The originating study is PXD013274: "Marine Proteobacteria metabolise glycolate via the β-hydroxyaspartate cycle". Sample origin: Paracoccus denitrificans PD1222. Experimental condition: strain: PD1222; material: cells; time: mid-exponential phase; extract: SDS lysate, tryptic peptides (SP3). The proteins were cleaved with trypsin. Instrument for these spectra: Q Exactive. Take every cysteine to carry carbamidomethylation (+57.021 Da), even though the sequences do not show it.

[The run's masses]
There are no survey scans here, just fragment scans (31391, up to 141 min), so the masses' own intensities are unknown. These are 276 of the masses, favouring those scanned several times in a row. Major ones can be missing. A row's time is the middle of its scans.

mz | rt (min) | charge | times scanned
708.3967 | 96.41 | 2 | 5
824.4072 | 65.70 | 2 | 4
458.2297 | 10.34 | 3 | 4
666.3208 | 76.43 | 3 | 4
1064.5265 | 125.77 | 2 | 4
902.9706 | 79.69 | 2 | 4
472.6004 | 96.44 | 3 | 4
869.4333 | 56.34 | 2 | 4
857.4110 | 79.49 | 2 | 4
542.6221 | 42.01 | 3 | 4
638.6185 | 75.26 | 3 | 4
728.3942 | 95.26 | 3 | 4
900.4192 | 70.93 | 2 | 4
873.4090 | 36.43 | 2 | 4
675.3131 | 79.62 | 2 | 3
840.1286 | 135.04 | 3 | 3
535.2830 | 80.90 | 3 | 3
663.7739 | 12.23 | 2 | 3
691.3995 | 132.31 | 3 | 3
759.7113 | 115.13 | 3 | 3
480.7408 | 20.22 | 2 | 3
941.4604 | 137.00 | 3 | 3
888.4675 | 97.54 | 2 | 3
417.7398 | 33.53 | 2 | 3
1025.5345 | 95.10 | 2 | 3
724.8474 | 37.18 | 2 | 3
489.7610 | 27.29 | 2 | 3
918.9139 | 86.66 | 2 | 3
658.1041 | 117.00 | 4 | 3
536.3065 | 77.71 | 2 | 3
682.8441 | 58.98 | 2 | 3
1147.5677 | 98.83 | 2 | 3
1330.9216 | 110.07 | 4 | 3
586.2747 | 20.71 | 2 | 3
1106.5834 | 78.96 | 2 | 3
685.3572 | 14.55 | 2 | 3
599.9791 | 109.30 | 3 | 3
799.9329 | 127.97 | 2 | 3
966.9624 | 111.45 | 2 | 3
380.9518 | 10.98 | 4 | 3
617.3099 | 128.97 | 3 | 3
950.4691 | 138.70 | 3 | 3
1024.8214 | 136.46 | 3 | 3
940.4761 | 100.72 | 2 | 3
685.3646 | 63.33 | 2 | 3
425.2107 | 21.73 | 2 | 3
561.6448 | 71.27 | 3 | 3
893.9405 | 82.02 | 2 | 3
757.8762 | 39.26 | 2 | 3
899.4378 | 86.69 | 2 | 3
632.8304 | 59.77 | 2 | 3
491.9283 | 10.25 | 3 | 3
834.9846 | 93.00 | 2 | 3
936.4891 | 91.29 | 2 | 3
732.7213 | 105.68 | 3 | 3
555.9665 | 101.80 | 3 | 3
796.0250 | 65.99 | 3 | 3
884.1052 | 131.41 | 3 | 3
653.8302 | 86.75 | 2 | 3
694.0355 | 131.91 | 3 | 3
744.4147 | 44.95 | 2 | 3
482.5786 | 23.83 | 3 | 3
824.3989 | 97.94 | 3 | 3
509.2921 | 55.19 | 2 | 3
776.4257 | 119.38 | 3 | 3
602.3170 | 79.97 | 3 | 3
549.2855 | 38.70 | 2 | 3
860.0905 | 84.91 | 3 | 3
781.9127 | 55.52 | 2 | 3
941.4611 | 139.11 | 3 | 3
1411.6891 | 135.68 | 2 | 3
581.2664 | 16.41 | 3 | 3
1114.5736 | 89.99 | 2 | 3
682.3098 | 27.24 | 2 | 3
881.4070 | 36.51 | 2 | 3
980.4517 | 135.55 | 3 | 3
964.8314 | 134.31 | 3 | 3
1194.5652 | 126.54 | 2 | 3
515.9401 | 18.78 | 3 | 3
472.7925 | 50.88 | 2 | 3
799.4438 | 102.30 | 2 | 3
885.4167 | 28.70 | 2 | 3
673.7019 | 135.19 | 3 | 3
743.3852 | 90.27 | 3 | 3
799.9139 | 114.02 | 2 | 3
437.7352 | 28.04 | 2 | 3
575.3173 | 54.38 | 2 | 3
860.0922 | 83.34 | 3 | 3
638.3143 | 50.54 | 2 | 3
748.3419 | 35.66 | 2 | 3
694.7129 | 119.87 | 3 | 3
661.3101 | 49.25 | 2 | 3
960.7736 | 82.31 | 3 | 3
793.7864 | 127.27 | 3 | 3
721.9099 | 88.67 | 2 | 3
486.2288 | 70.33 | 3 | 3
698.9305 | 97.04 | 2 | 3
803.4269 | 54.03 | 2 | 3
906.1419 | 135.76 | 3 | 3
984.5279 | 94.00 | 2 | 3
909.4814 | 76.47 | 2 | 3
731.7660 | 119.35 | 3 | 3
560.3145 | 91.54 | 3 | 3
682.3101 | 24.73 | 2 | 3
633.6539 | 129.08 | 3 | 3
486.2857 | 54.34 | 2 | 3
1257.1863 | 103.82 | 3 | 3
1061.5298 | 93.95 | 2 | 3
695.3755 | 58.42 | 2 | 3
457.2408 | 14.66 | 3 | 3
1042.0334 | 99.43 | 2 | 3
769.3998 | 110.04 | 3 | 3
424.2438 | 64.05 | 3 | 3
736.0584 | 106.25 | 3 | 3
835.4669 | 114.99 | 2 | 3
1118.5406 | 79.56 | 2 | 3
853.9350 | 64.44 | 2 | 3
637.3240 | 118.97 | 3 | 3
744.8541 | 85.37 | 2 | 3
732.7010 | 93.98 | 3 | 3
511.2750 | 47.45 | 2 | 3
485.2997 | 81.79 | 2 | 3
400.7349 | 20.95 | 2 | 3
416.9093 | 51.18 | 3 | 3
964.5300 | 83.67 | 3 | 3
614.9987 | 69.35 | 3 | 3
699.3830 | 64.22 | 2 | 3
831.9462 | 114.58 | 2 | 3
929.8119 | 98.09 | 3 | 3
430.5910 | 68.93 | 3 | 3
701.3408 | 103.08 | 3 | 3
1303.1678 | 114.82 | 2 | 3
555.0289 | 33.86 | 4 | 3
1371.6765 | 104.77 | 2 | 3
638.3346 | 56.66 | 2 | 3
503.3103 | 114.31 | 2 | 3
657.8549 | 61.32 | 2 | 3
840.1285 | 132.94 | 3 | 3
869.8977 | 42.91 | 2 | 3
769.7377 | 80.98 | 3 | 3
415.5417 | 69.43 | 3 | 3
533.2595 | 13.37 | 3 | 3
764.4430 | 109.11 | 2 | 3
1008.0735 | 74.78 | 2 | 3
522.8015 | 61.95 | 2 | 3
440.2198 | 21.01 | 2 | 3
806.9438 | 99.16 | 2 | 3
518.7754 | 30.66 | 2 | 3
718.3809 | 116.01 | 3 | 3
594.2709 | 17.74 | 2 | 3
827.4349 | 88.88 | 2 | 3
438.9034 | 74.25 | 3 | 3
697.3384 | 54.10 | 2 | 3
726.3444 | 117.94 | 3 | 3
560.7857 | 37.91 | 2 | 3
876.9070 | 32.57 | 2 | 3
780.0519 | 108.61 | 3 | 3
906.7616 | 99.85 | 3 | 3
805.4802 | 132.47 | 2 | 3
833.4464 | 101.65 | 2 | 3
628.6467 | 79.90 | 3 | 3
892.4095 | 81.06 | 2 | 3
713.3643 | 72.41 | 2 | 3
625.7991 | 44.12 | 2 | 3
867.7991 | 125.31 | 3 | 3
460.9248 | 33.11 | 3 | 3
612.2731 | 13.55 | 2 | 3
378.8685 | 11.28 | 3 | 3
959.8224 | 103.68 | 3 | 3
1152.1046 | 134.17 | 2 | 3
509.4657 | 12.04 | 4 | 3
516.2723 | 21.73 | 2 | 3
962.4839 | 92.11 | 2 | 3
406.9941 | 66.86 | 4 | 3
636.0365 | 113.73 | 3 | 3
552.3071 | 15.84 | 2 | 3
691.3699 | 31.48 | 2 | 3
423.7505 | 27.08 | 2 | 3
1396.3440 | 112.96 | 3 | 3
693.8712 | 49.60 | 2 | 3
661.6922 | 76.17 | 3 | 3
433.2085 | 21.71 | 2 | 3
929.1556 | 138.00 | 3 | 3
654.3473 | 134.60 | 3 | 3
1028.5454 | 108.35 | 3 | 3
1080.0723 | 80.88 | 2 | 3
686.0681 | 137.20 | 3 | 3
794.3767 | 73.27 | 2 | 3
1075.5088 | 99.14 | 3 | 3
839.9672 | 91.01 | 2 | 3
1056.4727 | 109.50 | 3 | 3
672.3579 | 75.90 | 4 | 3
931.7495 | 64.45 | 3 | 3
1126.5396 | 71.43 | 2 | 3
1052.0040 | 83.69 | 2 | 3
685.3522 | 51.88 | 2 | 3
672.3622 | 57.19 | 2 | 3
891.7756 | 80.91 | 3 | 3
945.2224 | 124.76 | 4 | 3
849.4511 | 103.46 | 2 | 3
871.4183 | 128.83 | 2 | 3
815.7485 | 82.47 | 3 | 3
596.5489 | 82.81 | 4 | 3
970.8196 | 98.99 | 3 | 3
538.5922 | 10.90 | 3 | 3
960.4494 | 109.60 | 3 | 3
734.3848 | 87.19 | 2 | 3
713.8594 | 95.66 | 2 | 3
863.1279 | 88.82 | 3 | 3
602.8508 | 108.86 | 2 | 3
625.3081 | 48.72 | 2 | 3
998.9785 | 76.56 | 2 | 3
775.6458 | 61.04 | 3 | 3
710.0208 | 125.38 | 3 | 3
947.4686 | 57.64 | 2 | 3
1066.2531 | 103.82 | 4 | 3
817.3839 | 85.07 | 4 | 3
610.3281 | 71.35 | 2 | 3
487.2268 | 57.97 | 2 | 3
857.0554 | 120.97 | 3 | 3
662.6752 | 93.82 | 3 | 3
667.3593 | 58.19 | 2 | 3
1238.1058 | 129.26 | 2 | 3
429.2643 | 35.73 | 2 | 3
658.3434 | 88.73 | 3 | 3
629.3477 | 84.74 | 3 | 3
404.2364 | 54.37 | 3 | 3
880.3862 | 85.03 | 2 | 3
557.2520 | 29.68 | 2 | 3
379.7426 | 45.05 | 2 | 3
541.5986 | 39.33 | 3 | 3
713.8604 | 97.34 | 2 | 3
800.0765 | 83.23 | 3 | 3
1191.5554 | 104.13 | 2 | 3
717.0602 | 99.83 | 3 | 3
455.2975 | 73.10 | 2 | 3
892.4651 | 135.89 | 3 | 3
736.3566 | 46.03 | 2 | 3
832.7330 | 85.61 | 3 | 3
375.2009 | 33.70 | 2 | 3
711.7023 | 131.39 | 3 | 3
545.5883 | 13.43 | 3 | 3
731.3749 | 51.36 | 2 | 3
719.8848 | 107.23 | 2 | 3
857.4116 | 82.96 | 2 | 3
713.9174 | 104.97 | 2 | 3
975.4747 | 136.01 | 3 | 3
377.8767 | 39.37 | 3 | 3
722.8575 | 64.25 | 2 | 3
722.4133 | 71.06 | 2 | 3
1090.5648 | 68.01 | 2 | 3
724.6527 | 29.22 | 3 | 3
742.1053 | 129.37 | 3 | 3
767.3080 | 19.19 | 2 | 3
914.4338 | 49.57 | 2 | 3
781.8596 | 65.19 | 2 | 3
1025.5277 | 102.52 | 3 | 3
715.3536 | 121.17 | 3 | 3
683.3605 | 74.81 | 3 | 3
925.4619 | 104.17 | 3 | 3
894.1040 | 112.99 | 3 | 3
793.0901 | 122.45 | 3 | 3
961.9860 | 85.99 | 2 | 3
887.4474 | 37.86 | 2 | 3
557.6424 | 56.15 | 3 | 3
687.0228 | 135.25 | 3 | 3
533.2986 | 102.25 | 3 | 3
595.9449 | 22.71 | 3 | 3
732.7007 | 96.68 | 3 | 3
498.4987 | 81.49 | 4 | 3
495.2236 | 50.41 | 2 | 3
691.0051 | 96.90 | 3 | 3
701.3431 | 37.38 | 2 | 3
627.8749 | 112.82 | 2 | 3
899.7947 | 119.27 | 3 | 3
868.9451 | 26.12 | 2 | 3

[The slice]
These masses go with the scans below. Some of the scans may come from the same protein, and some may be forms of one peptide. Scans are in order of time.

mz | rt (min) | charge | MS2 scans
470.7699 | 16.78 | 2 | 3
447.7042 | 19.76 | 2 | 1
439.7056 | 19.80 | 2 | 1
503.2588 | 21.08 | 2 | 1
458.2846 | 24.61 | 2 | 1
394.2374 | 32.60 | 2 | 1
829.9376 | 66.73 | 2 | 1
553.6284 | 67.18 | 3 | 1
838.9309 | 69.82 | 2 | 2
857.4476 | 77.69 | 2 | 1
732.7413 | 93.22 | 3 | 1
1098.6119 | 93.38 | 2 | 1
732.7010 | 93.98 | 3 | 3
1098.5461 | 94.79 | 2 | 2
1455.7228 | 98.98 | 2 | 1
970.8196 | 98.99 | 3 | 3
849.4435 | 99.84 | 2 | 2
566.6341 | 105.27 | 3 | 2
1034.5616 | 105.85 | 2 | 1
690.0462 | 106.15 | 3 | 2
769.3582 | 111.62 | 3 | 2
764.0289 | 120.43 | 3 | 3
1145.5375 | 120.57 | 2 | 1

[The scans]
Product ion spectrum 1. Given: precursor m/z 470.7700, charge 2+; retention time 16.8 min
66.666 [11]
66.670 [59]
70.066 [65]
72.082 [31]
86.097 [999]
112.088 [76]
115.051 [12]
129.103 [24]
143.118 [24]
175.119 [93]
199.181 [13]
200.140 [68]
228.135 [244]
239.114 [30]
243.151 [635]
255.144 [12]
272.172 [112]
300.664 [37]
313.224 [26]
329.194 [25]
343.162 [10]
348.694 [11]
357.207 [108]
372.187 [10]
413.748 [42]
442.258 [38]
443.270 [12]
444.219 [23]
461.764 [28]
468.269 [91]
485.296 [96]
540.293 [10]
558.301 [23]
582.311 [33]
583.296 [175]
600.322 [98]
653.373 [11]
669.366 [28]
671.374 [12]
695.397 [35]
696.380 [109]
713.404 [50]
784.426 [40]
Peptide: GGIIDGRPR - firm, 99%
Source protein: Polyribonucleotide nucleotidyltransferase (pnp, A1B5P9)
Fragment matches: 175.12 [y1] | 272.17 [y2] | 485.30 [y4] | 243.15 [y4++] | 600.32 [y5] | 300.66 [y5++] | 713.40 [y6] | 357.21 [y6++] | 413.75 [y7++] | 442.26 [y8++] | 115.05 [b2] | 228.14 [b3] | 669.37 [b7] | 255.14 [y2-NH3] | 468.27 [y4-NH3] | 582.31 [y5-H2O] | 583.30 [y5-NH3] | 695.40 [y6-H2O] | 696.38 [y6-NH3] | 348.69 [y6-NH3++] | 200.14 [a3] | 461.76 [prec-H2O++] | 70.07 [immonium P] | 86.10 [immonium L/I] | 112.09 [immonium R-NH3]

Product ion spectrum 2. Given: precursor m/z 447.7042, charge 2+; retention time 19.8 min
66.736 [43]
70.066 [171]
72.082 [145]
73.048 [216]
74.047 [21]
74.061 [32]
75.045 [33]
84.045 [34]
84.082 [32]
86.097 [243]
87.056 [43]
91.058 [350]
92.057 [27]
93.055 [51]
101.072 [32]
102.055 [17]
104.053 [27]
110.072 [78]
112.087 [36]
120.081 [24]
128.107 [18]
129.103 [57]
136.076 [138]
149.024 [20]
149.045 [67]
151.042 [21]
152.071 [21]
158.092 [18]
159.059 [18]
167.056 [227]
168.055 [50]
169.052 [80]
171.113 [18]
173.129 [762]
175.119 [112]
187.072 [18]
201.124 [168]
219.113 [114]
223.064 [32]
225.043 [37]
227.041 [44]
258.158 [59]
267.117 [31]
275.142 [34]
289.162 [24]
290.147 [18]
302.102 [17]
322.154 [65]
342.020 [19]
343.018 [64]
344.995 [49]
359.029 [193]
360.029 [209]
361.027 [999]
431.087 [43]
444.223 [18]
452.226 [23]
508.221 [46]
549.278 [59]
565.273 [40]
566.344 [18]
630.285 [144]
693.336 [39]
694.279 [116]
Peptide: SLGEADM[Oxidation]R - firm, 99%
Source protein: Polyribonucleotide nucleotidyltransferase (pnp, A1B5P9)
Fragment matches: 175.12 [y1] | 322.15 [y2] | 508.22 [y4] | 694.28 [y6] | 201.12 [b2] | 158.09 [y1-NH3] | 258.16 [y2-CH4SO] | 444.22 [y4-CH4SO] | 630.29 [y6-CH4SO] | 173.13 [a2] | 84.05 [immonium E-H2O] | 86.10 [immonium L/I] | 102.06 [immonium E] | 104.05 [immonium M] | 112.09 [immonium R-NH3]

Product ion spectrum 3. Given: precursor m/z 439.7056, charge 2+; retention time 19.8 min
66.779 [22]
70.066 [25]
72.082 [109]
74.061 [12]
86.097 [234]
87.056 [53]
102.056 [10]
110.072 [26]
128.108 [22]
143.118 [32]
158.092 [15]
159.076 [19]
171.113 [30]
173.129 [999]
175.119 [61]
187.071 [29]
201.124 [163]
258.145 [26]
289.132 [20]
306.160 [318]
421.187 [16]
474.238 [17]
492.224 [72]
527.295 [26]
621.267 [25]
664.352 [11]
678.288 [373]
Compared with scan 2, this peptide measures about 16.00 Da lighter. Recurring here: scan 2's b2 and y1. Moved by the same mass: that scan's y2 to 306.16, y4 to 492.22, y6 to 678.29.
Peptide: SLGEADMR - firm, 99%
Source protein: Polyribonucleotide nucleotidyltransferase (pnp, A1B5P9)
Fragment matches: 175.12 [y1] | 306.16 [y2] | 421.19 [y3] | 492.22 [y4] | 621.27 [y5] | 678.29 [y6] | 201.12 [b2] | 258.15 [b3] | 158.09 [y1-NH3] | 289.13 [y2-NH3] | 173.13 [a2] | 143.12 [internal-LG-CO] | 159.08 [internal-GE-CO] | 171.11 [internal-LG] | 187.07 [internal-GE] | 86.10 [immonium L/I] | 102.06 [immonium E]

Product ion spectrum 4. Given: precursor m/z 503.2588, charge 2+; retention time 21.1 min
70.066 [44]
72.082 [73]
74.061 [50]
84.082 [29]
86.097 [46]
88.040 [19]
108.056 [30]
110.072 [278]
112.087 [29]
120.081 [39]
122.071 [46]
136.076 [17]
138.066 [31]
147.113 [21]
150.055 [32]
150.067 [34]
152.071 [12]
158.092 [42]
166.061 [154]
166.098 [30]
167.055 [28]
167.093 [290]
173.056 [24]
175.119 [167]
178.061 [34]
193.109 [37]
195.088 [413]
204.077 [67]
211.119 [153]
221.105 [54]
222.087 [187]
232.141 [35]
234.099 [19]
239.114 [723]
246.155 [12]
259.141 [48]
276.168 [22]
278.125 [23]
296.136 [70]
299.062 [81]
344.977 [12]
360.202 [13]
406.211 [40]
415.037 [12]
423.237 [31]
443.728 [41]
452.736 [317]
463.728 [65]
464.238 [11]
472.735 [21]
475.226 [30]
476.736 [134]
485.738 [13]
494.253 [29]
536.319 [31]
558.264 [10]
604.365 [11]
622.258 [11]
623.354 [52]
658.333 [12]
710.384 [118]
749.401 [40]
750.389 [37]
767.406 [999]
Peptide: THGSSLFTR - firm, 99%
Source protein: Polyribonucleotide nucleotidyltransferase (pnp, A1B5P9)
Fragment matches: 175.12 [y1] | 276.17 [y2] | 423.24 [y3] | 536.32 [y4] | 623.35 [y5] | 710.38 [y6] | 767.41 [y7] | 452.74 [y8++] | 239.11 [b2] | 296.14 [b3] | 158.09 [y1-NH3] | 259.14 [y2-NH3] | 406.21 [y3-NH3] | 749.40 [y7-H2O] | 443.73 [y8-H2O++] | 221.11 [b2-H2O] | 278.13 [b3-H2O] | 74.06 [a1] | 211.12 [a2] | 494.25 [prec-H2O++] | 167.09 [internal-HG-CO] | 195.09 [internal-HG] | 86.10 [immonium L/I] | 110.07 [immonium H] | 112.09 [immonium R-NH3] | 120.08 [immonium F]

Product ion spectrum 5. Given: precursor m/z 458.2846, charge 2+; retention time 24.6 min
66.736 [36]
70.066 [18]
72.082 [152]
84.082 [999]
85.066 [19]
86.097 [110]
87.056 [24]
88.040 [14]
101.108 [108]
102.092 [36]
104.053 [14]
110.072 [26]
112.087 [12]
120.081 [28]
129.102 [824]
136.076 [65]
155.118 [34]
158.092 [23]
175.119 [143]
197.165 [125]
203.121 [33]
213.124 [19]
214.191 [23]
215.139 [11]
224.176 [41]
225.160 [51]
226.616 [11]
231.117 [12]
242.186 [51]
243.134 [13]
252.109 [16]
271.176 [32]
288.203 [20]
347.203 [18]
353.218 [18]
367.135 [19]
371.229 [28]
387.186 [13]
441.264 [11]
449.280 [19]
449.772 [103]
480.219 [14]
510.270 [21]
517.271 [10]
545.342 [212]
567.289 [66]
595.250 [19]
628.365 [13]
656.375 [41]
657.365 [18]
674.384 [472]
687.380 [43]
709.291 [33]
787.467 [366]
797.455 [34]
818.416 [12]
Peptide: KLESGILR - firm, 99%
Source protein: Polyribonucleotide nucleotidyltransferase (pnp, A1B5P9)
Fragment matches: 175.12 [y1] | 288.20 [y2] | 545.34 [y5] | 674.38 [y6] | 787.47 [y7] | 242.19 [b2] | 371.23 [b3] | 628.37 [b6] | 158.09 [y1-NH3] | 271.18 [y2-NH3] | 656.38 [y6-H2O] | 224.18 [b2-H2O] | 225.16 [b2-NH3] | 353.22 [b3-H2O] | 101.11 [a1] | 214.19 [a2] | 449.28 [prec-H2O++] | 449.77 [prec-NH3++] | 387.19 [internal-LESG] | 84.08 [immonium K-NH3] | 86.10 [immonium L/I] | 112.09 [immonium R-NH3]

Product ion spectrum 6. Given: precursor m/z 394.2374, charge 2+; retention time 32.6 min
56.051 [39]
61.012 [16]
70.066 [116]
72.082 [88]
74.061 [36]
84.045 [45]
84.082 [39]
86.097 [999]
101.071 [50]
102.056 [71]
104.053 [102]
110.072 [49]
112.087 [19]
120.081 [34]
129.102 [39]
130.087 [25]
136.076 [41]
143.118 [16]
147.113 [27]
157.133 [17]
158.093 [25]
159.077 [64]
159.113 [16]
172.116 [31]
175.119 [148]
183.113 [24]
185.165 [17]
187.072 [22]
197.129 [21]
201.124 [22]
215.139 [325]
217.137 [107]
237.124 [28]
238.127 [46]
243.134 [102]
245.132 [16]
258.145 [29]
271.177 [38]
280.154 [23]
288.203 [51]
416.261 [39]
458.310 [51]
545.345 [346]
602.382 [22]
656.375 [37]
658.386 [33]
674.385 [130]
Relative to scan 5, this peptide measures about 128.09 Da lighter. Shared peaks include scan 5's y1, y2, y5 and y6. Shifted by that mass: scan 5's b3 to 243.13 (b2 here).
Peptide: LESGILR - firm, 98%
Source protein: Polyribonucleotide nucleotidyltransferase (pnp, A1B5P9)
Fragment matches: 175.12 [y1] | 288.20 [y2] | 458.31 [y4] | 545.35 [y5] | 674.39 [y6] | 243.13 [b2] | 158.09 [y1-NH3] | 271.18 [y2-NH3] | 656.38 [y6-H2O] | 215.14 [a2] | 258.15 [internal-SGI] | 84.05 [immonium E-H2O] | 86.10 [immonium L/I] | 102.06 [immonium E] | 112.09 [immonium R-NH3]

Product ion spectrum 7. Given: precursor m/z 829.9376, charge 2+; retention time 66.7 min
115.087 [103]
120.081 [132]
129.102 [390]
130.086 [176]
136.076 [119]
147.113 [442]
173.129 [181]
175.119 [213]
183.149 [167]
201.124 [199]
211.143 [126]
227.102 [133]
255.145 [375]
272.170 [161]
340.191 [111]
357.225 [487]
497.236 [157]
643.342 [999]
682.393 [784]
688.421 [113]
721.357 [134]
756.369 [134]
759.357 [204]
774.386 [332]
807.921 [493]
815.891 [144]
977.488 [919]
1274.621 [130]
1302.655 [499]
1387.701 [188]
Peptide: TVRPIDCEVGFLPR - firm, 99%
Source protein: Polyribonucleotide nucleotidyltransferase (pnp, A1B5P9)
Fragment matches: 175.12 [y1] | 272.17 [y2] | 688.42 [y6] | 977.49 [y8] | 1302.66 [y11] | 201.12 [b2] | 357.23 [b3] | 682.39 [b6] | 1274.62 [b11] | 1387.70 [b12] | 255.15 [y2-NH3] | 173.13 [a2] | 183.15 [internal-PI-CO] | 211.14 [internal-PI] | 120.08 [immonium F]

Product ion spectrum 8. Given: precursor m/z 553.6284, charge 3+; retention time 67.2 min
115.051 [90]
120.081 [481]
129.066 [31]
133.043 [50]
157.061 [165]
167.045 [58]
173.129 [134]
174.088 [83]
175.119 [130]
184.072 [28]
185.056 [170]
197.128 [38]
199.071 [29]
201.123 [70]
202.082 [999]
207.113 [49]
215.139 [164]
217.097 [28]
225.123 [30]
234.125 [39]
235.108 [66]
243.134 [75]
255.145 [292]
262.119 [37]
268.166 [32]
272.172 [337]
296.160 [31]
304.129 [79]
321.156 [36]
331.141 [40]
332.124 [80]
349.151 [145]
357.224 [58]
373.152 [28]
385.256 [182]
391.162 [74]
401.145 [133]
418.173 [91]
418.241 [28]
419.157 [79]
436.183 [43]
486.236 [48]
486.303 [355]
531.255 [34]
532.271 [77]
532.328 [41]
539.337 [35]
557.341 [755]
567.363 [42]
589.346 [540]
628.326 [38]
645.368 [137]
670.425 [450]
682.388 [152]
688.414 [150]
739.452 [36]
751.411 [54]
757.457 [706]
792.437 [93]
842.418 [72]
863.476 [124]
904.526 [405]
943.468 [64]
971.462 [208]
The same neutral mass as scan 7, at another charge and at about the same time. Shared peaks include scan 7's b2, b3, b6, y1, y2 and y6.
Peptide: TVRPIDCEVGFLPR - firm, 99%
Source protein: Polyribonucleotide nucleotidyltransferase (pnp, A1B5P9)
Fragment matches: 175.12 [y1] | 272.17 [y2] | 385.26 [y3] | 532.33 [y4] | 589.35 [y5] | 688.41 [y6] | 201.12 [b2] | 357.22 [b3] | 567.36 [b5] | 682.39 [b6] | 842.42 [b7] | 971.46 [b8] | 486.24 [b8++] | 255.15 [y2-NH3] | 173.13 [a2] | 943.47 [a8] | 120.08 [immonium F] | 133.04 [immonium C(cam)]
Looks chimeric with: SNFSLATLPR (2+, m/z 553.30): 202.08 [b2] | 349.15 [b3] | 436.18 [b4] | 486.30 [y4] | 557.34 [y5] | 670.43 [y6] | 757.46 [y7] | 904.53 [y8]

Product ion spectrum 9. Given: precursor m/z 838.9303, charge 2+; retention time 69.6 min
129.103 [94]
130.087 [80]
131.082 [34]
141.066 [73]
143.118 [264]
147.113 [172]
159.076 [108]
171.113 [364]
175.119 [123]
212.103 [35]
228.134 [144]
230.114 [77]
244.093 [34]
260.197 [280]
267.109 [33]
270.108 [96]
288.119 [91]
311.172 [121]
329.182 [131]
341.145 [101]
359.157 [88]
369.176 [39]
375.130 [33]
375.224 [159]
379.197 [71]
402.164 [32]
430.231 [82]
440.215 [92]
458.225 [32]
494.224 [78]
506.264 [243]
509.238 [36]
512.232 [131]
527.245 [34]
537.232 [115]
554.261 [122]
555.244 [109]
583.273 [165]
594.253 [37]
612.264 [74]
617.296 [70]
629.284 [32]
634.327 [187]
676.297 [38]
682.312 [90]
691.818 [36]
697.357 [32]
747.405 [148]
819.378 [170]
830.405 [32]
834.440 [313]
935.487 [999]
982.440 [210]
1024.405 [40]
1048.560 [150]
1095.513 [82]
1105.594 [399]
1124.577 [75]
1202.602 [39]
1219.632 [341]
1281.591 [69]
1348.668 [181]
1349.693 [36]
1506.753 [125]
Peptide: VAGTENGITSLQMDIK - firm, 99%
Source protein: Polyribonucleotide nucleotidyltransferase (pnp, A1B5P9)
Fragment matches: 147.11 [y1] | 260.20 [y2] | 375.22 [y3] | 506.26 [y4] | 634.33 [y5] | 747.41 [y6] | 834.44 [y7] | 935.49 [y8] | 1105.59 [y10] | 1219.63 [y11] | 1348.67 [y12] | 1506.75 [y14] | 171.11 [b2] | 228.13 [b3] | 329.18 [b4] | 458.23 [b5] | 629.28 [b7] | 129.10 [y1-H2O] | 130.09 [y1-NH3] | 617.30 [y5-NH3] | 1202.60 [y11-NH3] | 311.17 [b4-H2O] | 440.22 [b5-H2O] | 554.26 [b6-H2O] | 555.24 [b6-NH3] | 612.26 [b7-NH3] | 143.12 [a2] | 430.23 [a5] | 131.08 [internal-GT-CO] | 141.07 [internal-GT-H2O] | 159.08 [internal-GT] | 212.10 [internal-AGT-H2O] | 230.11 [internal-AGT] | 244.09 [internal-EN] | 270.11 [internal-GTE-H2O] | 288.12 [internal-GTE] | 359.16 [internal-AGTE] | 375.13 [internal-QMD] | 402.16 [internal-GTEN]

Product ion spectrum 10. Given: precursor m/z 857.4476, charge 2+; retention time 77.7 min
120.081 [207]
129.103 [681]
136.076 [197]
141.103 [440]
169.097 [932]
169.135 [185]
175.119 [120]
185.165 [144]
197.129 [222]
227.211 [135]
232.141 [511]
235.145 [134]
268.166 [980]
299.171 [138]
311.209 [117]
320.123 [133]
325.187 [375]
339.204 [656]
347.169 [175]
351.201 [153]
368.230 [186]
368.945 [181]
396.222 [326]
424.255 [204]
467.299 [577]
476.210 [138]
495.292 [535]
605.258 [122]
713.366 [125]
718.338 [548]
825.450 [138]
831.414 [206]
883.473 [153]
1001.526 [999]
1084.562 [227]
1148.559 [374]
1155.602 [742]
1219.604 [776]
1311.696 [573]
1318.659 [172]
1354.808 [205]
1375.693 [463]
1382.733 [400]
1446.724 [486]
Peptide: APVAGVAM[Oxidation]GLILEEDGR - firm, 99%
Source protein: Polyribonucleotide nucleotidyltransferase (pnp, A1B5P9)
Fragment matches: 175.12 [y1] | 232.14 [y2] | 347.17 [y3] | 476.21 [y4] | 605.26 [y5] | 718.34 [y6] | 831.41 [y7] | 1001.53 [y9] | 1148.56 [y10] | 1219.60 [y11] | 1318.66 [y12] | 1375.69 [y13] | 1446.72 [y14] | 169.10 [b2] | 268.17 [b3] | 339.20 [b4] | 396.22 [b5] | 495.29 [b6] | 713.37 [b8] | 883.47 [b10] | 1084.56 [y10-CH4SO] | 1155.60 [y11-CH4SO] | 1311.70 [y13-CH4SO] | 1382.73 [y14-CH4SO] | 141.10 [a2] | 311.21 [a4] | 368.23 [a5] | 467.30 [a6] | 825.45 [prec-CH4SO++] | 169.14 [internal-PV-CO] | 197.13 [internal-PV] | 299.17 [internal-AGVA] | 325.19 [internal-PVAG] | 424.26 [internal-PVAGV]

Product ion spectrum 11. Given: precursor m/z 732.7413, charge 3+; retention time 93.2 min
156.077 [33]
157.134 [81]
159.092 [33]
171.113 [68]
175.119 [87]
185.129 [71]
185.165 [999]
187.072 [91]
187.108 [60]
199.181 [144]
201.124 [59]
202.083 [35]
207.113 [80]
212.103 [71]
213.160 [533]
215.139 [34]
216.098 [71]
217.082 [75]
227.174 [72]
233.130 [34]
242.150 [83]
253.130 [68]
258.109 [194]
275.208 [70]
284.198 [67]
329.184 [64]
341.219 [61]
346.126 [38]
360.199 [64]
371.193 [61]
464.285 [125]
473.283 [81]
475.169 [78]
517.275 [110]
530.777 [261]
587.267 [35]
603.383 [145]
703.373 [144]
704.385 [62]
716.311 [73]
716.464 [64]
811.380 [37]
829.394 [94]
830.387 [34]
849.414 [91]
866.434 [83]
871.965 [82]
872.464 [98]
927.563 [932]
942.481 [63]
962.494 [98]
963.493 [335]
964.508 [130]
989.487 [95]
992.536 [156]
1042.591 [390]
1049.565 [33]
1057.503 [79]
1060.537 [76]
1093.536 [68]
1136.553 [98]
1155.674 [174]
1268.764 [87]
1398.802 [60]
Peptide: VLAGLSEEELLDPNLGSALKK - firm, 99%
Source protein: Polyribonucleotide nucleotidyltransferase (pnp, A1B5P9)
Fragment matches: 275.21 [y2] | 603.38 [y6] | 716.46 [y7] | 927.56 [y9] | 464.29 [y9++] | 1042.59 [y10] | 1155.67 [y11] | 1268.76 [y12] | 871.97 [y16++] | 992.54 [y19++] | 213.16 [b2] | 284.20 [b3] | 341.22 [b4] | 185.17 [a2] | 157.13 [internal-LA-CO] | 171.11 [internal-GL] | 185.13 [internal-LA] | 199.18 [internal-LL-CO] | 201.12 [internal-LS] | 212.10 [internal-PN] | 216.10 [internal-GSA] | 217.08 [internal-SE] | 227.17 [internal-LL] | 242.15 [internal-LAG] | 329.18 [internal-AGLS] | 346.13 [internal-SEE] | 475.17 [internal-SEEE] | 872.46 [y16++ isotope]
Looks chimeric with: SNFLLHYNFPPYSVGEVGR (3+, m/z 732.70): 175.12 [y1] | 202.08 [b2] | 517.28 [y5] | 703.37 [y7] | 866.43 [y8] | 963.49 [y9] | 989.49 [b8] | 1060.54 [y10] | 1136.55 [b9]

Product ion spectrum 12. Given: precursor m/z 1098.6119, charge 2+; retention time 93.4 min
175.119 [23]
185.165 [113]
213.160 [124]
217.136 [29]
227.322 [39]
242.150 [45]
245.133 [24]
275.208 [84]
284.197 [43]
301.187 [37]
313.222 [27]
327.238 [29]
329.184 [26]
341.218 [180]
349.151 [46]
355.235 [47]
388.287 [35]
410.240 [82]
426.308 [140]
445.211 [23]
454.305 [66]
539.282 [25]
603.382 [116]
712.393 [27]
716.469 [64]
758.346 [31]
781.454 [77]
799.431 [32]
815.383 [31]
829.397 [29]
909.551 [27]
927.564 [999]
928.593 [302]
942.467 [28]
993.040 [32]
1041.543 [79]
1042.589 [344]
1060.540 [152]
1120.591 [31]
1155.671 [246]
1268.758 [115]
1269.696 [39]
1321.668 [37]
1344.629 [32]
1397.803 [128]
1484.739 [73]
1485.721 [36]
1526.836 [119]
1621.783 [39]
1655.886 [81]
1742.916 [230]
Same neutral mass as scan 11, in a different charge state and at about the same time. Recurring here: scan 11's b4, y2, y6, y7, y9, y10, y11 and y12.
Peptide: VLAGLSEEELLDPNLGSALKK - firm, 99%
Source protein: Polyribonucleotide nucleotidyltransferase (pnp, A1B5P9)
Fragment matches: 275.21 [y2] | 388.29 [y3] | 603.38 [y6] | 716.47 [y7] | 927.56 [y9] | 1042.59 [y10] | 1155.67 [y11] | 1268.76 [y12] | 1397.80 [y13] | 1526.84 [y14] | 1655.89 [y15] | 1742.92 [y16] | 213.16 [b2] | 284.20 [b3] | 341.22 [b4] | 454.31 [b5] | 1041.54 [b10] | 909.55 [y9-H2O] | 185.17 [a2] | 313.22 [a4] | 426.31 [a5] | 242.15 [internal-LAG] | 329.18 [internal-AGLS] | 355.24 [internal-LAGL]

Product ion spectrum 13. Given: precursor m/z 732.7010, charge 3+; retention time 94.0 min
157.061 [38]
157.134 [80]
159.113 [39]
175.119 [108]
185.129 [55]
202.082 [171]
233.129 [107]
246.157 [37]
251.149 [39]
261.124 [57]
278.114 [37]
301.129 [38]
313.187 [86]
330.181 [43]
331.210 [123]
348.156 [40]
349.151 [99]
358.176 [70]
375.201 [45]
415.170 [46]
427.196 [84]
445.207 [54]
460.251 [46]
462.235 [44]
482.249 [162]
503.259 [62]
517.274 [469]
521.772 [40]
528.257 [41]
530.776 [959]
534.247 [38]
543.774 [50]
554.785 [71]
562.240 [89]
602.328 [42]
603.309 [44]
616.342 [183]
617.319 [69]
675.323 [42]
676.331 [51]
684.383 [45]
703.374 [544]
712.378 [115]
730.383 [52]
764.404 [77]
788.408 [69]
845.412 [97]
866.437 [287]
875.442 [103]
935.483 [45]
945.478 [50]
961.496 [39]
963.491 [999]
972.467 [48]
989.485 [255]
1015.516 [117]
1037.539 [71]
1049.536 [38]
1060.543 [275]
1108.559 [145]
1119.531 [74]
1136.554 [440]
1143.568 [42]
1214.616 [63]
Peptide: SNFLLHYNFPPYSVGEVGR - firm, 99%
Source protein: Polyribonucleotide nucleotidyltransferase (pnp, A1B5P9)
Fragment matches: 175.12 [y1] | 331.21 [y3] | 460.25 [y4] | 517.27 [y5] | 616.34 [y6] | 703.37 [y7] | 866.44 [y8] | 963.49 [y9] | 482.25 [y9++] | 1060.54 [y10] | 530.78 [y10++] | 202.08 [b2] | 349.15 [b3] | 462.24 [b4] | 712.38 [b6] | 875.44 [b7] | 989.49 [b8] | 1136.55 [b9] | 945.48 [y9-H2O] | 521.77 [y10-H2O++] | 445.21 [b4-NH3] | 972.47 [b8-NH3] | 1119.53 [b9-NH3] | 684.38 [a6] | 961.50 [a8] | 1108.56 [a9] | 233.13 [internal-PY-CO] | 251.15 [internal-LH] | 261.12 [internal-PY] | 278.11 [internal-YN] | 301.13 [internal-HY] | 348.16 [internal-PYS] | 358.18 [internal-PPY] | 375.20 [internal-NFL] | 415.17 [internal-HYN] | 528.26 [internal-LHYN] | 562.24 [internal-HYNF]

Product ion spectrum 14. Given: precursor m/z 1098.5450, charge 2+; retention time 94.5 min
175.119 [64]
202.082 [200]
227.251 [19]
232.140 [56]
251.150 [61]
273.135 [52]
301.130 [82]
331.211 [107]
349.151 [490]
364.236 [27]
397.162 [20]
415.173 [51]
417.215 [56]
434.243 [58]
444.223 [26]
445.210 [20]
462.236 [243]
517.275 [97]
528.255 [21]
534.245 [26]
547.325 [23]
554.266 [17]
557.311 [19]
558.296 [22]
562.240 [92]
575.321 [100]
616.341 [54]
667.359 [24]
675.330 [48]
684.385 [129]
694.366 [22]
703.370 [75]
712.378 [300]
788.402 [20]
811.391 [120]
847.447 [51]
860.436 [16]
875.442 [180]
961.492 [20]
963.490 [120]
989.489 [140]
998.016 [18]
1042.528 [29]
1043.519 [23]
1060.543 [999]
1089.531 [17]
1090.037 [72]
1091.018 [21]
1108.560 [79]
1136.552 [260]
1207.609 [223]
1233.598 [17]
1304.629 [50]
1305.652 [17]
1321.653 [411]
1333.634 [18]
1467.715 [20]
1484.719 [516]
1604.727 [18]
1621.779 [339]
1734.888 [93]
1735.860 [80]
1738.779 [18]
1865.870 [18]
The same neutral mass as scan 13, at another charge. Recurring here: scan 13's b9, y1, y3, y5, y6, y7, y9 and y10.
Peptide: SNFLLHYNFPPYSVGEVGR - firm, 99%
Source protein: Polyribonucleotide nucleotidyltransferase (pnp, A1B5P9)
Fragment matches: 175.12 [y1] | 232.14 [y2] | 331.21 [y3] | 517.28 [y5] | 616.34 [y6] | 703.37 [y7] | 963.49 [y9] | 1060.54 [y10] | 1207.61 [y11] | 1321.65 [y12] | 1484.72 [y13] | 1621.78 [y14] | 811.39 [y14++] | 998.02 [y17++] | 202.08 [b2] | 349.15 [b3] | 462.24 [b4] | 575.32 [b5] | 712.38 [b6] | 875.44 [b7] | 989.49 [b8] | 1136.55 [b9] | 1233.60 [b10] | 1865.87 [b16] | 1042.53 [y10-H2O] | 1043.52 [y10-NH3] | 1304.63 [y12-NH3] | 444.22 [b4-H2O] | 445.21 [b4-NH3] | 557.31 [b5-H2O] | 558.30 [b5-NH3] | 694.37 [b6-H2O] | 434.24 [a4] | 547.33 [a5] | 684.39 [a6] | 847.45 [a7] | 961.49 [a8] | 1108.56 [a9] | 1090.04 [prec-NH3++] | 251.15 [internal-LH] | 273.14 [internal-HY-CO] | 301.13 [internal-HY] | 364.24 [internal-LLH] | 415.17 [internal-HYN] | 528.26 [internal-LHYN] | 562.24 [internal-HYNF]

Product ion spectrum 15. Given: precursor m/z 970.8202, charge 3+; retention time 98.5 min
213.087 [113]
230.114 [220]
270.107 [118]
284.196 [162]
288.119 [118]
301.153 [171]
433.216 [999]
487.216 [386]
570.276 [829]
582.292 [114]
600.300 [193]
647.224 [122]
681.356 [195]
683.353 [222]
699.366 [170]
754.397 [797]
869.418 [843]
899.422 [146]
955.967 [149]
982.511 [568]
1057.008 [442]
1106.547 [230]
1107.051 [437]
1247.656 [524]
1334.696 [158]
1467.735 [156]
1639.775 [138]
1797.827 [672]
Peptide: GETQALVVTTLGTGDDEQIIDALHGNSR - firm, 99%
Source protein: Polyribonucleotide nucleotidyltransferase (pnp, A1B5P9)
Fragment matches: 433.22 [y4] | 570.28 [y5] | 683.35 [y6] | 754.40 [y7] | 869.42 [y8] | 982.51 [y9] | 1467.74 [y13] | 1639.78 [y15] | 1797.83 [y17] | 899.42 [y17++] | 955.97 [y18++] | 1057.01 [y20++] | 1106.55 [y21++] | 288.12 [b3] | 487.22 [b5] | 600.30 [b6] | 699.37 [b7] | 1334.70 [y12-H2O] | 270.11 [b3-H2O] | 582.29 [b6-H2O] | 681.36 [b7-H2O] | 230.11 [internal-TQ] | 284.20 [internal-ALV] | 301.15 [internal-TQA] | 1107.05 [y21++ isotope]

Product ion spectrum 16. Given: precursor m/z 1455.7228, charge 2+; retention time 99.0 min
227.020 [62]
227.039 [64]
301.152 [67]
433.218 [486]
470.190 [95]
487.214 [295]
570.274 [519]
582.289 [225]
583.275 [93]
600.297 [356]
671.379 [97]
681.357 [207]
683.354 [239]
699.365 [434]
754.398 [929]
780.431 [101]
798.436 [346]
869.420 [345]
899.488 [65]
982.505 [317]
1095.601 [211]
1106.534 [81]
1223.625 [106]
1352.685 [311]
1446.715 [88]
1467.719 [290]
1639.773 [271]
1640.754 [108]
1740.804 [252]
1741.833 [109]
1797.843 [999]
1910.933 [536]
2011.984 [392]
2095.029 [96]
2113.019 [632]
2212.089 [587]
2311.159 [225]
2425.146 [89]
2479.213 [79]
Same neutral mass as scan 15, in a different charge state. Shared peaks include that scan's y6, y7, y8, y9, y13, y15, y17 and y21++.
Peptide: GETQALVVTTLGTGDDEQIIDALHGNSR - firm, 99%
Source protein: Polyribonucleotide nucleotidyltransferase (pnp, A1B5P9)
Fragment matches: 433.22 [y4] | 570.27 [y5] | 683.35 [y6] | 754.40 [y7] | 869.42 [y8] | 982.51 [y9] | 1095.60 [y10] | 1223.63 [y11] | 1352.69 [y12] | 1467.72 [y13] | 1639.77 [y15] | 1740.80 [y16] | 1797.84 [y17] | 1910.93 [y18] | 2011.98 [y19] | 2113.02 [y20] | 2212.09 [y21] | 1106.53 [y21++] | 2311.16 [y22] | 487.21 [b5] | 600.30 [b6] | 699.37 [b7] | 798.44 [b8] | 899.49 [b9] | 2095.03 [y20-H2O] | 470.19 [b5-NH3] | 582.29 [b6-H2O] | 583.28 [b6-NH3] | 681.36 [b7-H2O] | 780.43 [b8-H2O] | 1446.72 [prec-H2O++] | 301.15 [internal-TQA]

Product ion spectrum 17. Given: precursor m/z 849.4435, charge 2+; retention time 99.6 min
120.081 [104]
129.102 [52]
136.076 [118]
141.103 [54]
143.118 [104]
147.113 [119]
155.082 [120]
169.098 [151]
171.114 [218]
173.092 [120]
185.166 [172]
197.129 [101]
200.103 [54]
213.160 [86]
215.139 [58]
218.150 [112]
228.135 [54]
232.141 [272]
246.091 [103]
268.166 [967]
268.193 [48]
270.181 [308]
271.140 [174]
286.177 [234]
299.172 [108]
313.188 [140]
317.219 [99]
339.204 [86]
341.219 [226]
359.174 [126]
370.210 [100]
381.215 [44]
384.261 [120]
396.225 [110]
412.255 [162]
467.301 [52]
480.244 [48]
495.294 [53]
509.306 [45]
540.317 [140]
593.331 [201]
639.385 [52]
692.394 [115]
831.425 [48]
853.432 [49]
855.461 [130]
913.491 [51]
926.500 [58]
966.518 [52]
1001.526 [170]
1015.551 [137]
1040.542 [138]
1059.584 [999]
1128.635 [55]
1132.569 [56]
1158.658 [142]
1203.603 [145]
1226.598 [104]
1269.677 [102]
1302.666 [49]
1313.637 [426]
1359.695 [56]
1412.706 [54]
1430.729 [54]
Compared with scan 10, the neutral mass is about 16.01 Da lighter. Shared peaks include scan 10's b2, b3, b4, b5, b6, y2, y7 and y9. Moved by the same mass: that scan's y10 to 1132.57, y11 to 1203.60, y12 to 1302.67, y13 to 1359.70, y14 to 1430.73.
Peptide: APVAGVAMGLILEEDGR - good, 90%
Source protein: Polyribonucleotide nucleotidyltransferase (pnp, A1B5P9)
Fragment matches: 232.14 [y2] | 831.43 [y7] | 1001.53 [y9] | 1132.57 [y10] | 1203.60 [y11] | 1302.67 [y12] | 1359.70 [y13] | 1430.73 [y14] | 169.10 [b2] | 268.17 [b3] | 339.20 [b4] | 396.23 [b5] | 495.29 [b6] | 926.50 [y8-H2O] | 141.10 [a2] | 467.30 [a6] | 228.14 [internal-VAG] | 299.17 [internal-AGVA] | 359.17 [internal-GVAM]
Looks chimeric with: ATLVSDANAYVFEVAK (2+, m/z 849.44): 147.11 [y1] | 173.09 [b2] | 218.15 [y2] | 286.18 [b3] | 317.22 [y3] | 593.33 [y5] | 855.46 [y7] | 1040.54 [y9] | 1313.64 [y12] | 1412.71 [y13]

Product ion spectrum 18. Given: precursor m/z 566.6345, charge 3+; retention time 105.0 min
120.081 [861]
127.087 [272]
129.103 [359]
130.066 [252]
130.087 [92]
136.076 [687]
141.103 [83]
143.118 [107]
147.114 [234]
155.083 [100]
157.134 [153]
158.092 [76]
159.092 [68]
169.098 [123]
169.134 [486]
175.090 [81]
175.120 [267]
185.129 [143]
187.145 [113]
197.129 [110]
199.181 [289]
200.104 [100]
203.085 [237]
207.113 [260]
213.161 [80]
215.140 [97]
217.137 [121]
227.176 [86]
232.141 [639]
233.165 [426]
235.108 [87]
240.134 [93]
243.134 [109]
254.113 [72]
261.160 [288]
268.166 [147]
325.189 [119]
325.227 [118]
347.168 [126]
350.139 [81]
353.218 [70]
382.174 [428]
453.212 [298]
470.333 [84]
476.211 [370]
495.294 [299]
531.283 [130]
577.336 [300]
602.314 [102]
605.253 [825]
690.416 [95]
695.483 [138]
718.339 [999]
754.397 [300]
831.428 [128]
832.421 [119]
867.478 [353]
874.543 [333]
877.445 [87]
The same neutral mass as scan 17, at another charge, but 5 min later. The peaks in common include that scan's b2, b3, b6, y2 and y7.
Peptide: APVAGVAMGLILEEDGR - firm, 99%
Source protein: Polyribonucleotide nucleotidyltransferase (pnp, A1B5P9)
Fragment matches: 175.12 [y1] | 232.14 [y2] | 347.17 [y3] | 476.21 [y4] | 605.25 [y5] | 718.34 [y6] | 831.43 [y7] | 169.10 [b2] | 268.17 [b3] | 495.29 [b6] | 754.40 [b9] | 867.48 [b10] | 158.09 [y1-NH3] | 141.10 [a2] | 325.19 [internal-PVAG]

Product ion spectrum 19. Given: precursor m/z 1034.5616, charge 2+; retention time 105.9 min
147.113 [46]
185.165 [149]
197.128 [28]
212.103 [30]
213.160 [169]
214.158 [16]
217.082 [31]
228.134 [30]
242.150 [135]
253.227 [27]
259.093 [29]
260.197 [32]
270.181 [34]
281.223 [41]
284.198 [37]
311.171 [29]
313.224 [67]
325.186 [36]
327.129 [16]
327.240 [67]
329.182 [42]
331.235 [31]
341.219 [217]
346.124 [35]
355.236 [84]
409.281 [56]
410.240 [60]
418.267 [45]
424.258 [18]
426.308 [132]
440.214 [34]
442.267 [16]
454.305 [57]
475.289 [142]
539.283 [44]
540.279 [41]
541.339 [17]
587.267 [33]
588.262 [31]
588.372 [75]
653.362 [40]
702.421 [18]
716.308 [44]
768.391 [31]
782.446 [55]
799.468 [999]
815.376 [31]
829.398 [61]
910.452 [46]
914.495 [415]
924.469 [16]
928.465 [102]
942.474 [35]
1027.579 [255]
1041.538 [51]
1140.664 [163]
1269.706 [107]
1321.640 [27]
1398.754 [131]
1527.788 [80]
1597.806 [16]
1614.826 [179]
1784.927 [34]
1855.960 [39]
Compared with scan 11, this peptide measures about 128.09 Da lighter. Shared peaks include scan 11's b2, b3 and b4. Moved by the same mass: scan 11's y2 to 147.11 (y1 here), y6 to 475.29 (y5 here), y7 to 588.37 (y6 here), y9 to 799.47 (y8 here), y10 to 914.50 (y9 here).
Peptide: VLAGLSEEELLDPNLGSALK - firm, 99%
Source protein: Polyribonucleotide nucleotidyltransferase (pnp, A1B5P9)
Fragment matches: 147.11 [y1] | 260.20 [y2] | 331.24 [y3] | 418.27 [y4] | 475.29 [y5] | 588.37 [y6] | 702.42 [y7] | 799.47 [y8] | 914.50 [y9] | 1027.58 [y10] | 1140.66 [y11] | 1269.71 [y12] | 1398.75 [y13] | 1527.79 [y14] | 1614.83 [y15] | 1784.93 [y17] | 1855.96 [y18] | 213.16 [b2] | 284.20 [b3] | 341.22 [b4] | 454.31 [b5] | 541.34 [b6] | 928.47 [b9] | 1041.54 [b10] | 313.22 [y3-H2O] | 782.45 [y8-NH3] | 1597.81 [y15-NH3] | 910.45 [b9-H2O] | 185.17 [a2] | 426.31 [a5] | 212.10 [internal-PN] | 217.08 [internal-SE] | 228.13 [internal-NL] | 242.15 [internal-LAG] | 259.09 [internal-EE] | 325.19 [internal-PNL] | 327.13 [internal-DPN] | 329.18 [internal-AGLS] | 346.12 [internal-SEE] | 355.24 [internal-LAGL] | 440.21 [internal-LDPN] | 540.28 [internal-PNLGSA]

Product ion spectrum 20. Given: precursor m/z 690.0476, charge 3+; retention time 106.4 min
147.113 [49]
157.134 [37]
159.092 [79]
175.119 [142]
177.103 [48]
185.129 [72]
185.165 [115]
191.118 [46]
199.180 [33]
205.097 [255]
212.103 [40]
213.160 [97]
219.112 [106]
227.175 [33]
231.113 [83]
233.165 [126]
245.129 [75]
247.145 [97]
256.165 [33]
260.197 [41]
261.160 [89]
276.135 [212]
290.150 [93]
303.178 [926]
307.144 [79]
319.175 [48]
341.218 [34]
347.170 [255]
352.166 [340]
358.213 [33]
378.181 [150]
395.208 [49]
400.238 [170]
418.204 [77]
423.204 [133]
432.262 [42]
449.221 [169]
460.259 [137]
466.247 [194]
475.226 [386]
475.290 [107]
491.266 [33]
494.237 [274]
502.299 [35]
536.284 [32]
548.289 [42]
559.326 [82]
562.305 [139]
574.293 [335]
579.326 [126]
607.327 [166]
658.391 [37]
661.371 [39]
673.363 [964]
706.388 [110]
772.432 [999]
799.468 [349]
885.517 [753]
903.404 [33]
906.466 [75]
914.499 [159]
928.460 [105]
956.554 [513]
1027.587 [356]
The same neutral mass as scan 19, at another charge. Recurring here: that scan's b4, b9, y1, y2, y5, y8, y9 and y10.
Peptide: VLAGLSEEELLDPNLGSALK - good, 90%
Source protein: Polyribonucleotide nucleotidyltransferase (pnp, A1B5P9)
Fragment matches: 147.11 [y1] | 260.20 [y2] | 475.29 [y5] | 799.47 [y8] | 400.24 [y8++] | 914.50 [y9] | 1027.59 [y10] | 213.16 [b2] | 341.22 [b4] | 928.46 [b9] | 185.17 [a2]
Looks chimeric with: FGFAALVVVGDQR (2+, m/z 689.88): 175.12 [y1] | 205.10 [b2] | 303.18 [y2] | 352.17 [b3] | 418.20 [y3] | 423.20 [b4] | 475.23 [y4] | 494.24 [b5] | 574.29 [y5] | 607.33 [b6] | 673.36 [y6] | 706.39 [b7] | 772.43 [y7] | 885.52 [y8] | 956.55 [y9]

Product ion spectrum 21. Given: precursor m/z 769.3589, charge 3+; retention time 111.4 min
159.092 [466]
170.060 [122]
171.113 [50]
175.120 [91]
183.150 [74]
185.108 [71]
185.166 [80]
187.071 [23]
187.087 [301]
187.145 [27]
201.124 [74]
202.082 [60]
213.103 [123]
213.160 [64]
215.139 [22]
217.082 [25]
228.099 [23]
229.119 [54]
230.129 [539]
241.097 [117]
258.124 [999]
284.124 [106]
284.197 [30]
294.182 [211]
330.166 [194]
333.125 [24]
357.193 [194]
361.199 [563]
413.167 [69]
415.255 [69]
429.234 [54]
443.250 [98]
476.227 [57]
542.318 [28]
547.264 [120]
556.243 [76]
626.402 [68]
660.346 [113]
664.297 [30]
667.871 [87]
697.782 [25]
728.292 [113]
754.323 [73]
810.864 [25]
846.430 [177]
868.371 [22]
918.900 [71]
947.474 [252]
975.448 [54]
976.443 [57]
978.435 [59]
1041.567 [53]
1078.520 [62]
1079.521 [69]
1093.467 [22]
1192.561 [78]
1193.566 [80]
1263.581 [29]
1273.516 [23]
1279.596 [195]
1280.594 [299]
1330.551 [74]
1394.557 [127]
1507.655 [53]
Peptide: WAVLTDILGDEDHLGDM[Oxidation]DFK - firm, 99%
Source protein: Polyribonucleotide nucleotidyltransferase (pnp, A1B5P9)
Fragment matches: 294.18 [y2] | 556.24 [y4] | 728.29 [y6] | 978.44 [y8] | 1093.47 [y9] | 1394.56 [y12] | 697.78 [y12++] | 1507.66 [y13] | 754.32 [y13++] | 810.86 [y14++] | 868.37 [y15++] | 918.90 [y16++] | 975.45 [y17++] | 258.12 [b2] | 357.19 [b3] | 664.30 [y6-CH4SO] | 1330.55 [y12-CH4SO] | 230.13 [a2] | 171.11 [internal-AV] | 185.17 [internal-VL-CO] | 187.15 [internal-LT-CO] | 201.12 [internal-DI-CO] | 213.16 [internal-VL] | 215.14 [internal-LT] | 217.08 [internal-TD] | 229.12 [internal-DI] | 284.20 [internal-AVL] | 330.17 [internal-LTD] | 429.23 [internal-VLTD] | 443.25 [internal-LTDI] | 159.09 [immonium W]
Looks chimeric with: AWSNMTWLADWR (2+, m/z 768.86): 175.12 [y1] | 361.20 [y2] | 476.23 [y3] | 547.26 [y4] | 660.35 [y5] | 846.43 [y6] | 947.47 [y7] | 1078.52 [y8] | 1192.56 [y9] | 1279.60 [y10]

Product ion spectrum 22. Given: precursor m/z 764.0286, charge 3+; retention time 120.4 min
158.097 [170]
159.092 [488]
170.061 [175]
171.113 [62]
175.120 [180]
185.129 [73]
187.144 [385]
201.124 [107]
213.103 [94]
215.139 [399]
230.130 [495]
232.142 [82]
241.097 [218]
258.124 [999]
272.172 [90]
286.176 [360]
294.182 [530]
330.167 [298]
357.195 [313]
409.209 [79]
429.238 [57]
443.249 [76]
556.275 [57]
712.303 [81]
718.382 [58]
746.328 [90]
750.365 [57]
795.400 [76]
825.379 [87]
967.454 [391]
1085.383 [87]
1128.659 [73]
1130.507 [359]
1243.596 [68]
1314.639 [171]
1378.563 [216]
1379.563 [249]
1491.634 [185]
Compared with scan 21, the neutral mass is about 15.99 Da lighter. Recurring here: that scan's b2, b3 and y2. Shifted by that mass, divided by the ion's charge: that scan's y6 to 712.30, y12 to 1378.56, y13 to 1491.63, y13++ to 746.33, y17++ to 967.45.
Peptide: WAVLTDILGDEDHLGDMDFK - good, 90%
Source protein: Polyribonucleotide nucleotidyltransferase (pnp, A1B5P9)
Fragment matches: 294.18 [y2] | 409.21 [y3] | 712.30 [y6] | 825.38 [y7] | 1378.56 [y12] | 1491.63 [y13] | 746.33 [y13++] | 967.45 [y17++] | 258.12 [b2] | 357.20 [b3] | 230.13 [a2] | 171.11 [internal-AV] | 187.14 [internal-LT-CO] | 215.14 [internal-LT] | 330.17 [internal-LTD] | 429.24 [internal-VLTD] | 443.25 [internal-LTDI] | 159.09 [immonium W] | 1379.56 [y12 isotope]

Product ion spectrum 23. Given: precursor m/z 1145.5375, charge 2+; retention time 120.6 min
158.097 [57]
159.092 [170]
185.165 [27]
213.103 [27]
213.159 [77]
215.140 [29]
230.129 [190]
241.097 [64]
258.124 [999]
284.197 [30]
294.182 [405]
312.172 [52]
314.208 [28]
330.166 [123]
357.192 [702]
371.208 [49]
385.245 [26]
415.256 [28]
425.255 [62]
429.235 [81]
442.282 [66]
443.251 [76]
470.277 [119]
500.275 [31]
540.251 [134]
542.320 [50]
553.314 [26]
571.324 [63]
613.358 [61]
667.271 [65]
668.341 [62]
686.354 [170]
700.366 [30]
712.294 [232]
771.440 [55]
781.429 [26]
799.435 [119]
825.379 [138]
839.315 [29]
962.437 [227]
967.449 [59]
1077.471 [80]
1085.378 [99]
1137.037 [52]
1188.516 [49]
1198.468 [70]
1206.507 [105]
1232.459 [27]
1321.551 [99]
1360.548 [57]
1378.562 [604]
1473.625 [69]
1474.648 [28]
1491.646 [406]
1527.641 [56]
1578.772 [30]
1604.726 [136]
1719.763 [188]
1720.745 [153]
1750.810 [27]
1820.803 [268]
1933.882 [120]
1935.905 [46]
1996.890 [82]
The same neutral mass as scan 22, in a different charge state and at about the same time. The peaks in common include that scan's b2, b3, y2, y6, y7, y12, y13 and y17++.
Peptide: WAVLTDILGDEDHLGDMDFK - firm, 99%
Source protein: Polyribonucleotide nucleotidyltransferase (pnp, A1B5P9)
Fragment matches: 294.18 [y2] | 540.25 [y4] | 712.29 [y6] | 825.38 [y7] | 962.44 [y8] | 1077.47 [y9] | 1206.51 [y10] | 1321.55 [y11] | 1378.56 [y12] | 1491.65 [y13] | 1604.73 [y14] | 1719.76 [y15] | 1820.80 [y16] | 1933.88 [y17] | 967.45 [y17++] | 258.12 [b2] | 357.19 [b3] | 470.28 [b4] | 571.32 [b5] | 686.35 [b6] | 799.44 [b7] | 1578.77 [b14] | 1750.81 [b16] | 1996.89 [b18] | 1188.52 [y10-H2O] | 1360.55 [y12-H2O] | 1473.63 [y13-H2O] | 553.31 [b5-H2O] | 668.34 [b6-H2O] | 781.43 [b7-H2O] | 230.13 [a2] | 442.28 [a4] | 771.44 [a7] | 1137.04 [prec-NH3++] | 185.17 [internal-VL-CO] | 213.16 [internal-VL] | 215.14 [internal-LT] | 284.20 [internal-AVL] | 314.21 [internal-VLT] | 330.17 [internal-LTD] | 385.25 [internal-AVLT] | 429.24 [internal-VLTD] | 443.25 [internal-LTDI] | 159.09 [immonium W]

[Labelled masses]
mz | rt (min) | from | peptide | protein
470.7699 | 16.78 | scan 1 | GGIIDGRPR | pnp
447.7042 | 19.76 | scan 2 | SLGEADM[Oxidation]R | pnp
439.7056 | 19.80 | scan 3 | SLGEADMR | pnp
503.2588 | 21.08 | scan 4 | THGSSLFTR | pnp
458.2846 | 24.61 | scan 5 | KLESGILR | pnp
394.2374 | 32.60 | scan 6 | LESGILR | pnp
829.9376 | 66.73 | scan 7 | TVRPIDCEVGFLPR | pnp
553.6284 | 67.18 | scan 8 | TVRPIDCEVGFLPR | pnp
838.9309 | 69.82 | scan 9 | VAGTENGITSLQMDIK | pnp
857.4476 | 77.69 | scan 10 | APVAGVAM[Oxidation]GLILEEDGR | pnp
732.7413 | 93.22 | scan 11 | VLAGLSEEELLDPNLGSALKK | pnp
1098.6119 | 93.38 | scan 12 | VLAGLSEEELLDPNLGSALKK | pnp
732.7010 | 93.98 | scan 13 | SNFLLHYNFPPYSVGEVGR | pnp
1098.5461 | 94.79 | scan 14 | SNFLLHYNFPPYSVGEVGR | pnp
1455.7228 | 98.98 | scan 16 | GETQALVVTTLGTGDDEQIIDALHGNSR | pnp
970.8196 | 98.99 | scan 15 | GETQALVVTTLGTGDDEQIIDALHGNSR | pnp
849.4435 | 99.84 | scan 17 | APVAGVAMGLILEEDGR | pnp
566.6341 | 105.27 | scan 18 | APVAGVAMGLILEEDGR | pnp
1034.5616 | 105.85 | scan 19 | VLAGLSEEELLDPNLGSALK | pnp
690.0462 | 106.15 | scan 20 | VLAGLSEEELLDPNLGSALK | pnp
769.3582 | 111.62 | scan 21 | WAVLTDILGDEDHLGDM[Oxidation]DFK | pnp
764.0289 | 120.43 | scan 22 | WAVLTDILGDEDHLGDMDFK | pnp
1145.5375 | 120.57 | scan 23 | WAVLTDILGDEDHLGDMDFK | pnp

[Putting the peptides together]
- Scans 1, 2, 3, 4, 5, 6, 7, 8, 9, 10, 11, 12, 13, 14, 15, 16, 17, 18, 19, 20, 21, 22 and 23: 13 peptides of Polyribonucleotide nucleotidyltransferase (pnp, A1B5P9). These scans cover residues 253-260, 282-318, 326-395 and 462-514 of its 715 residues.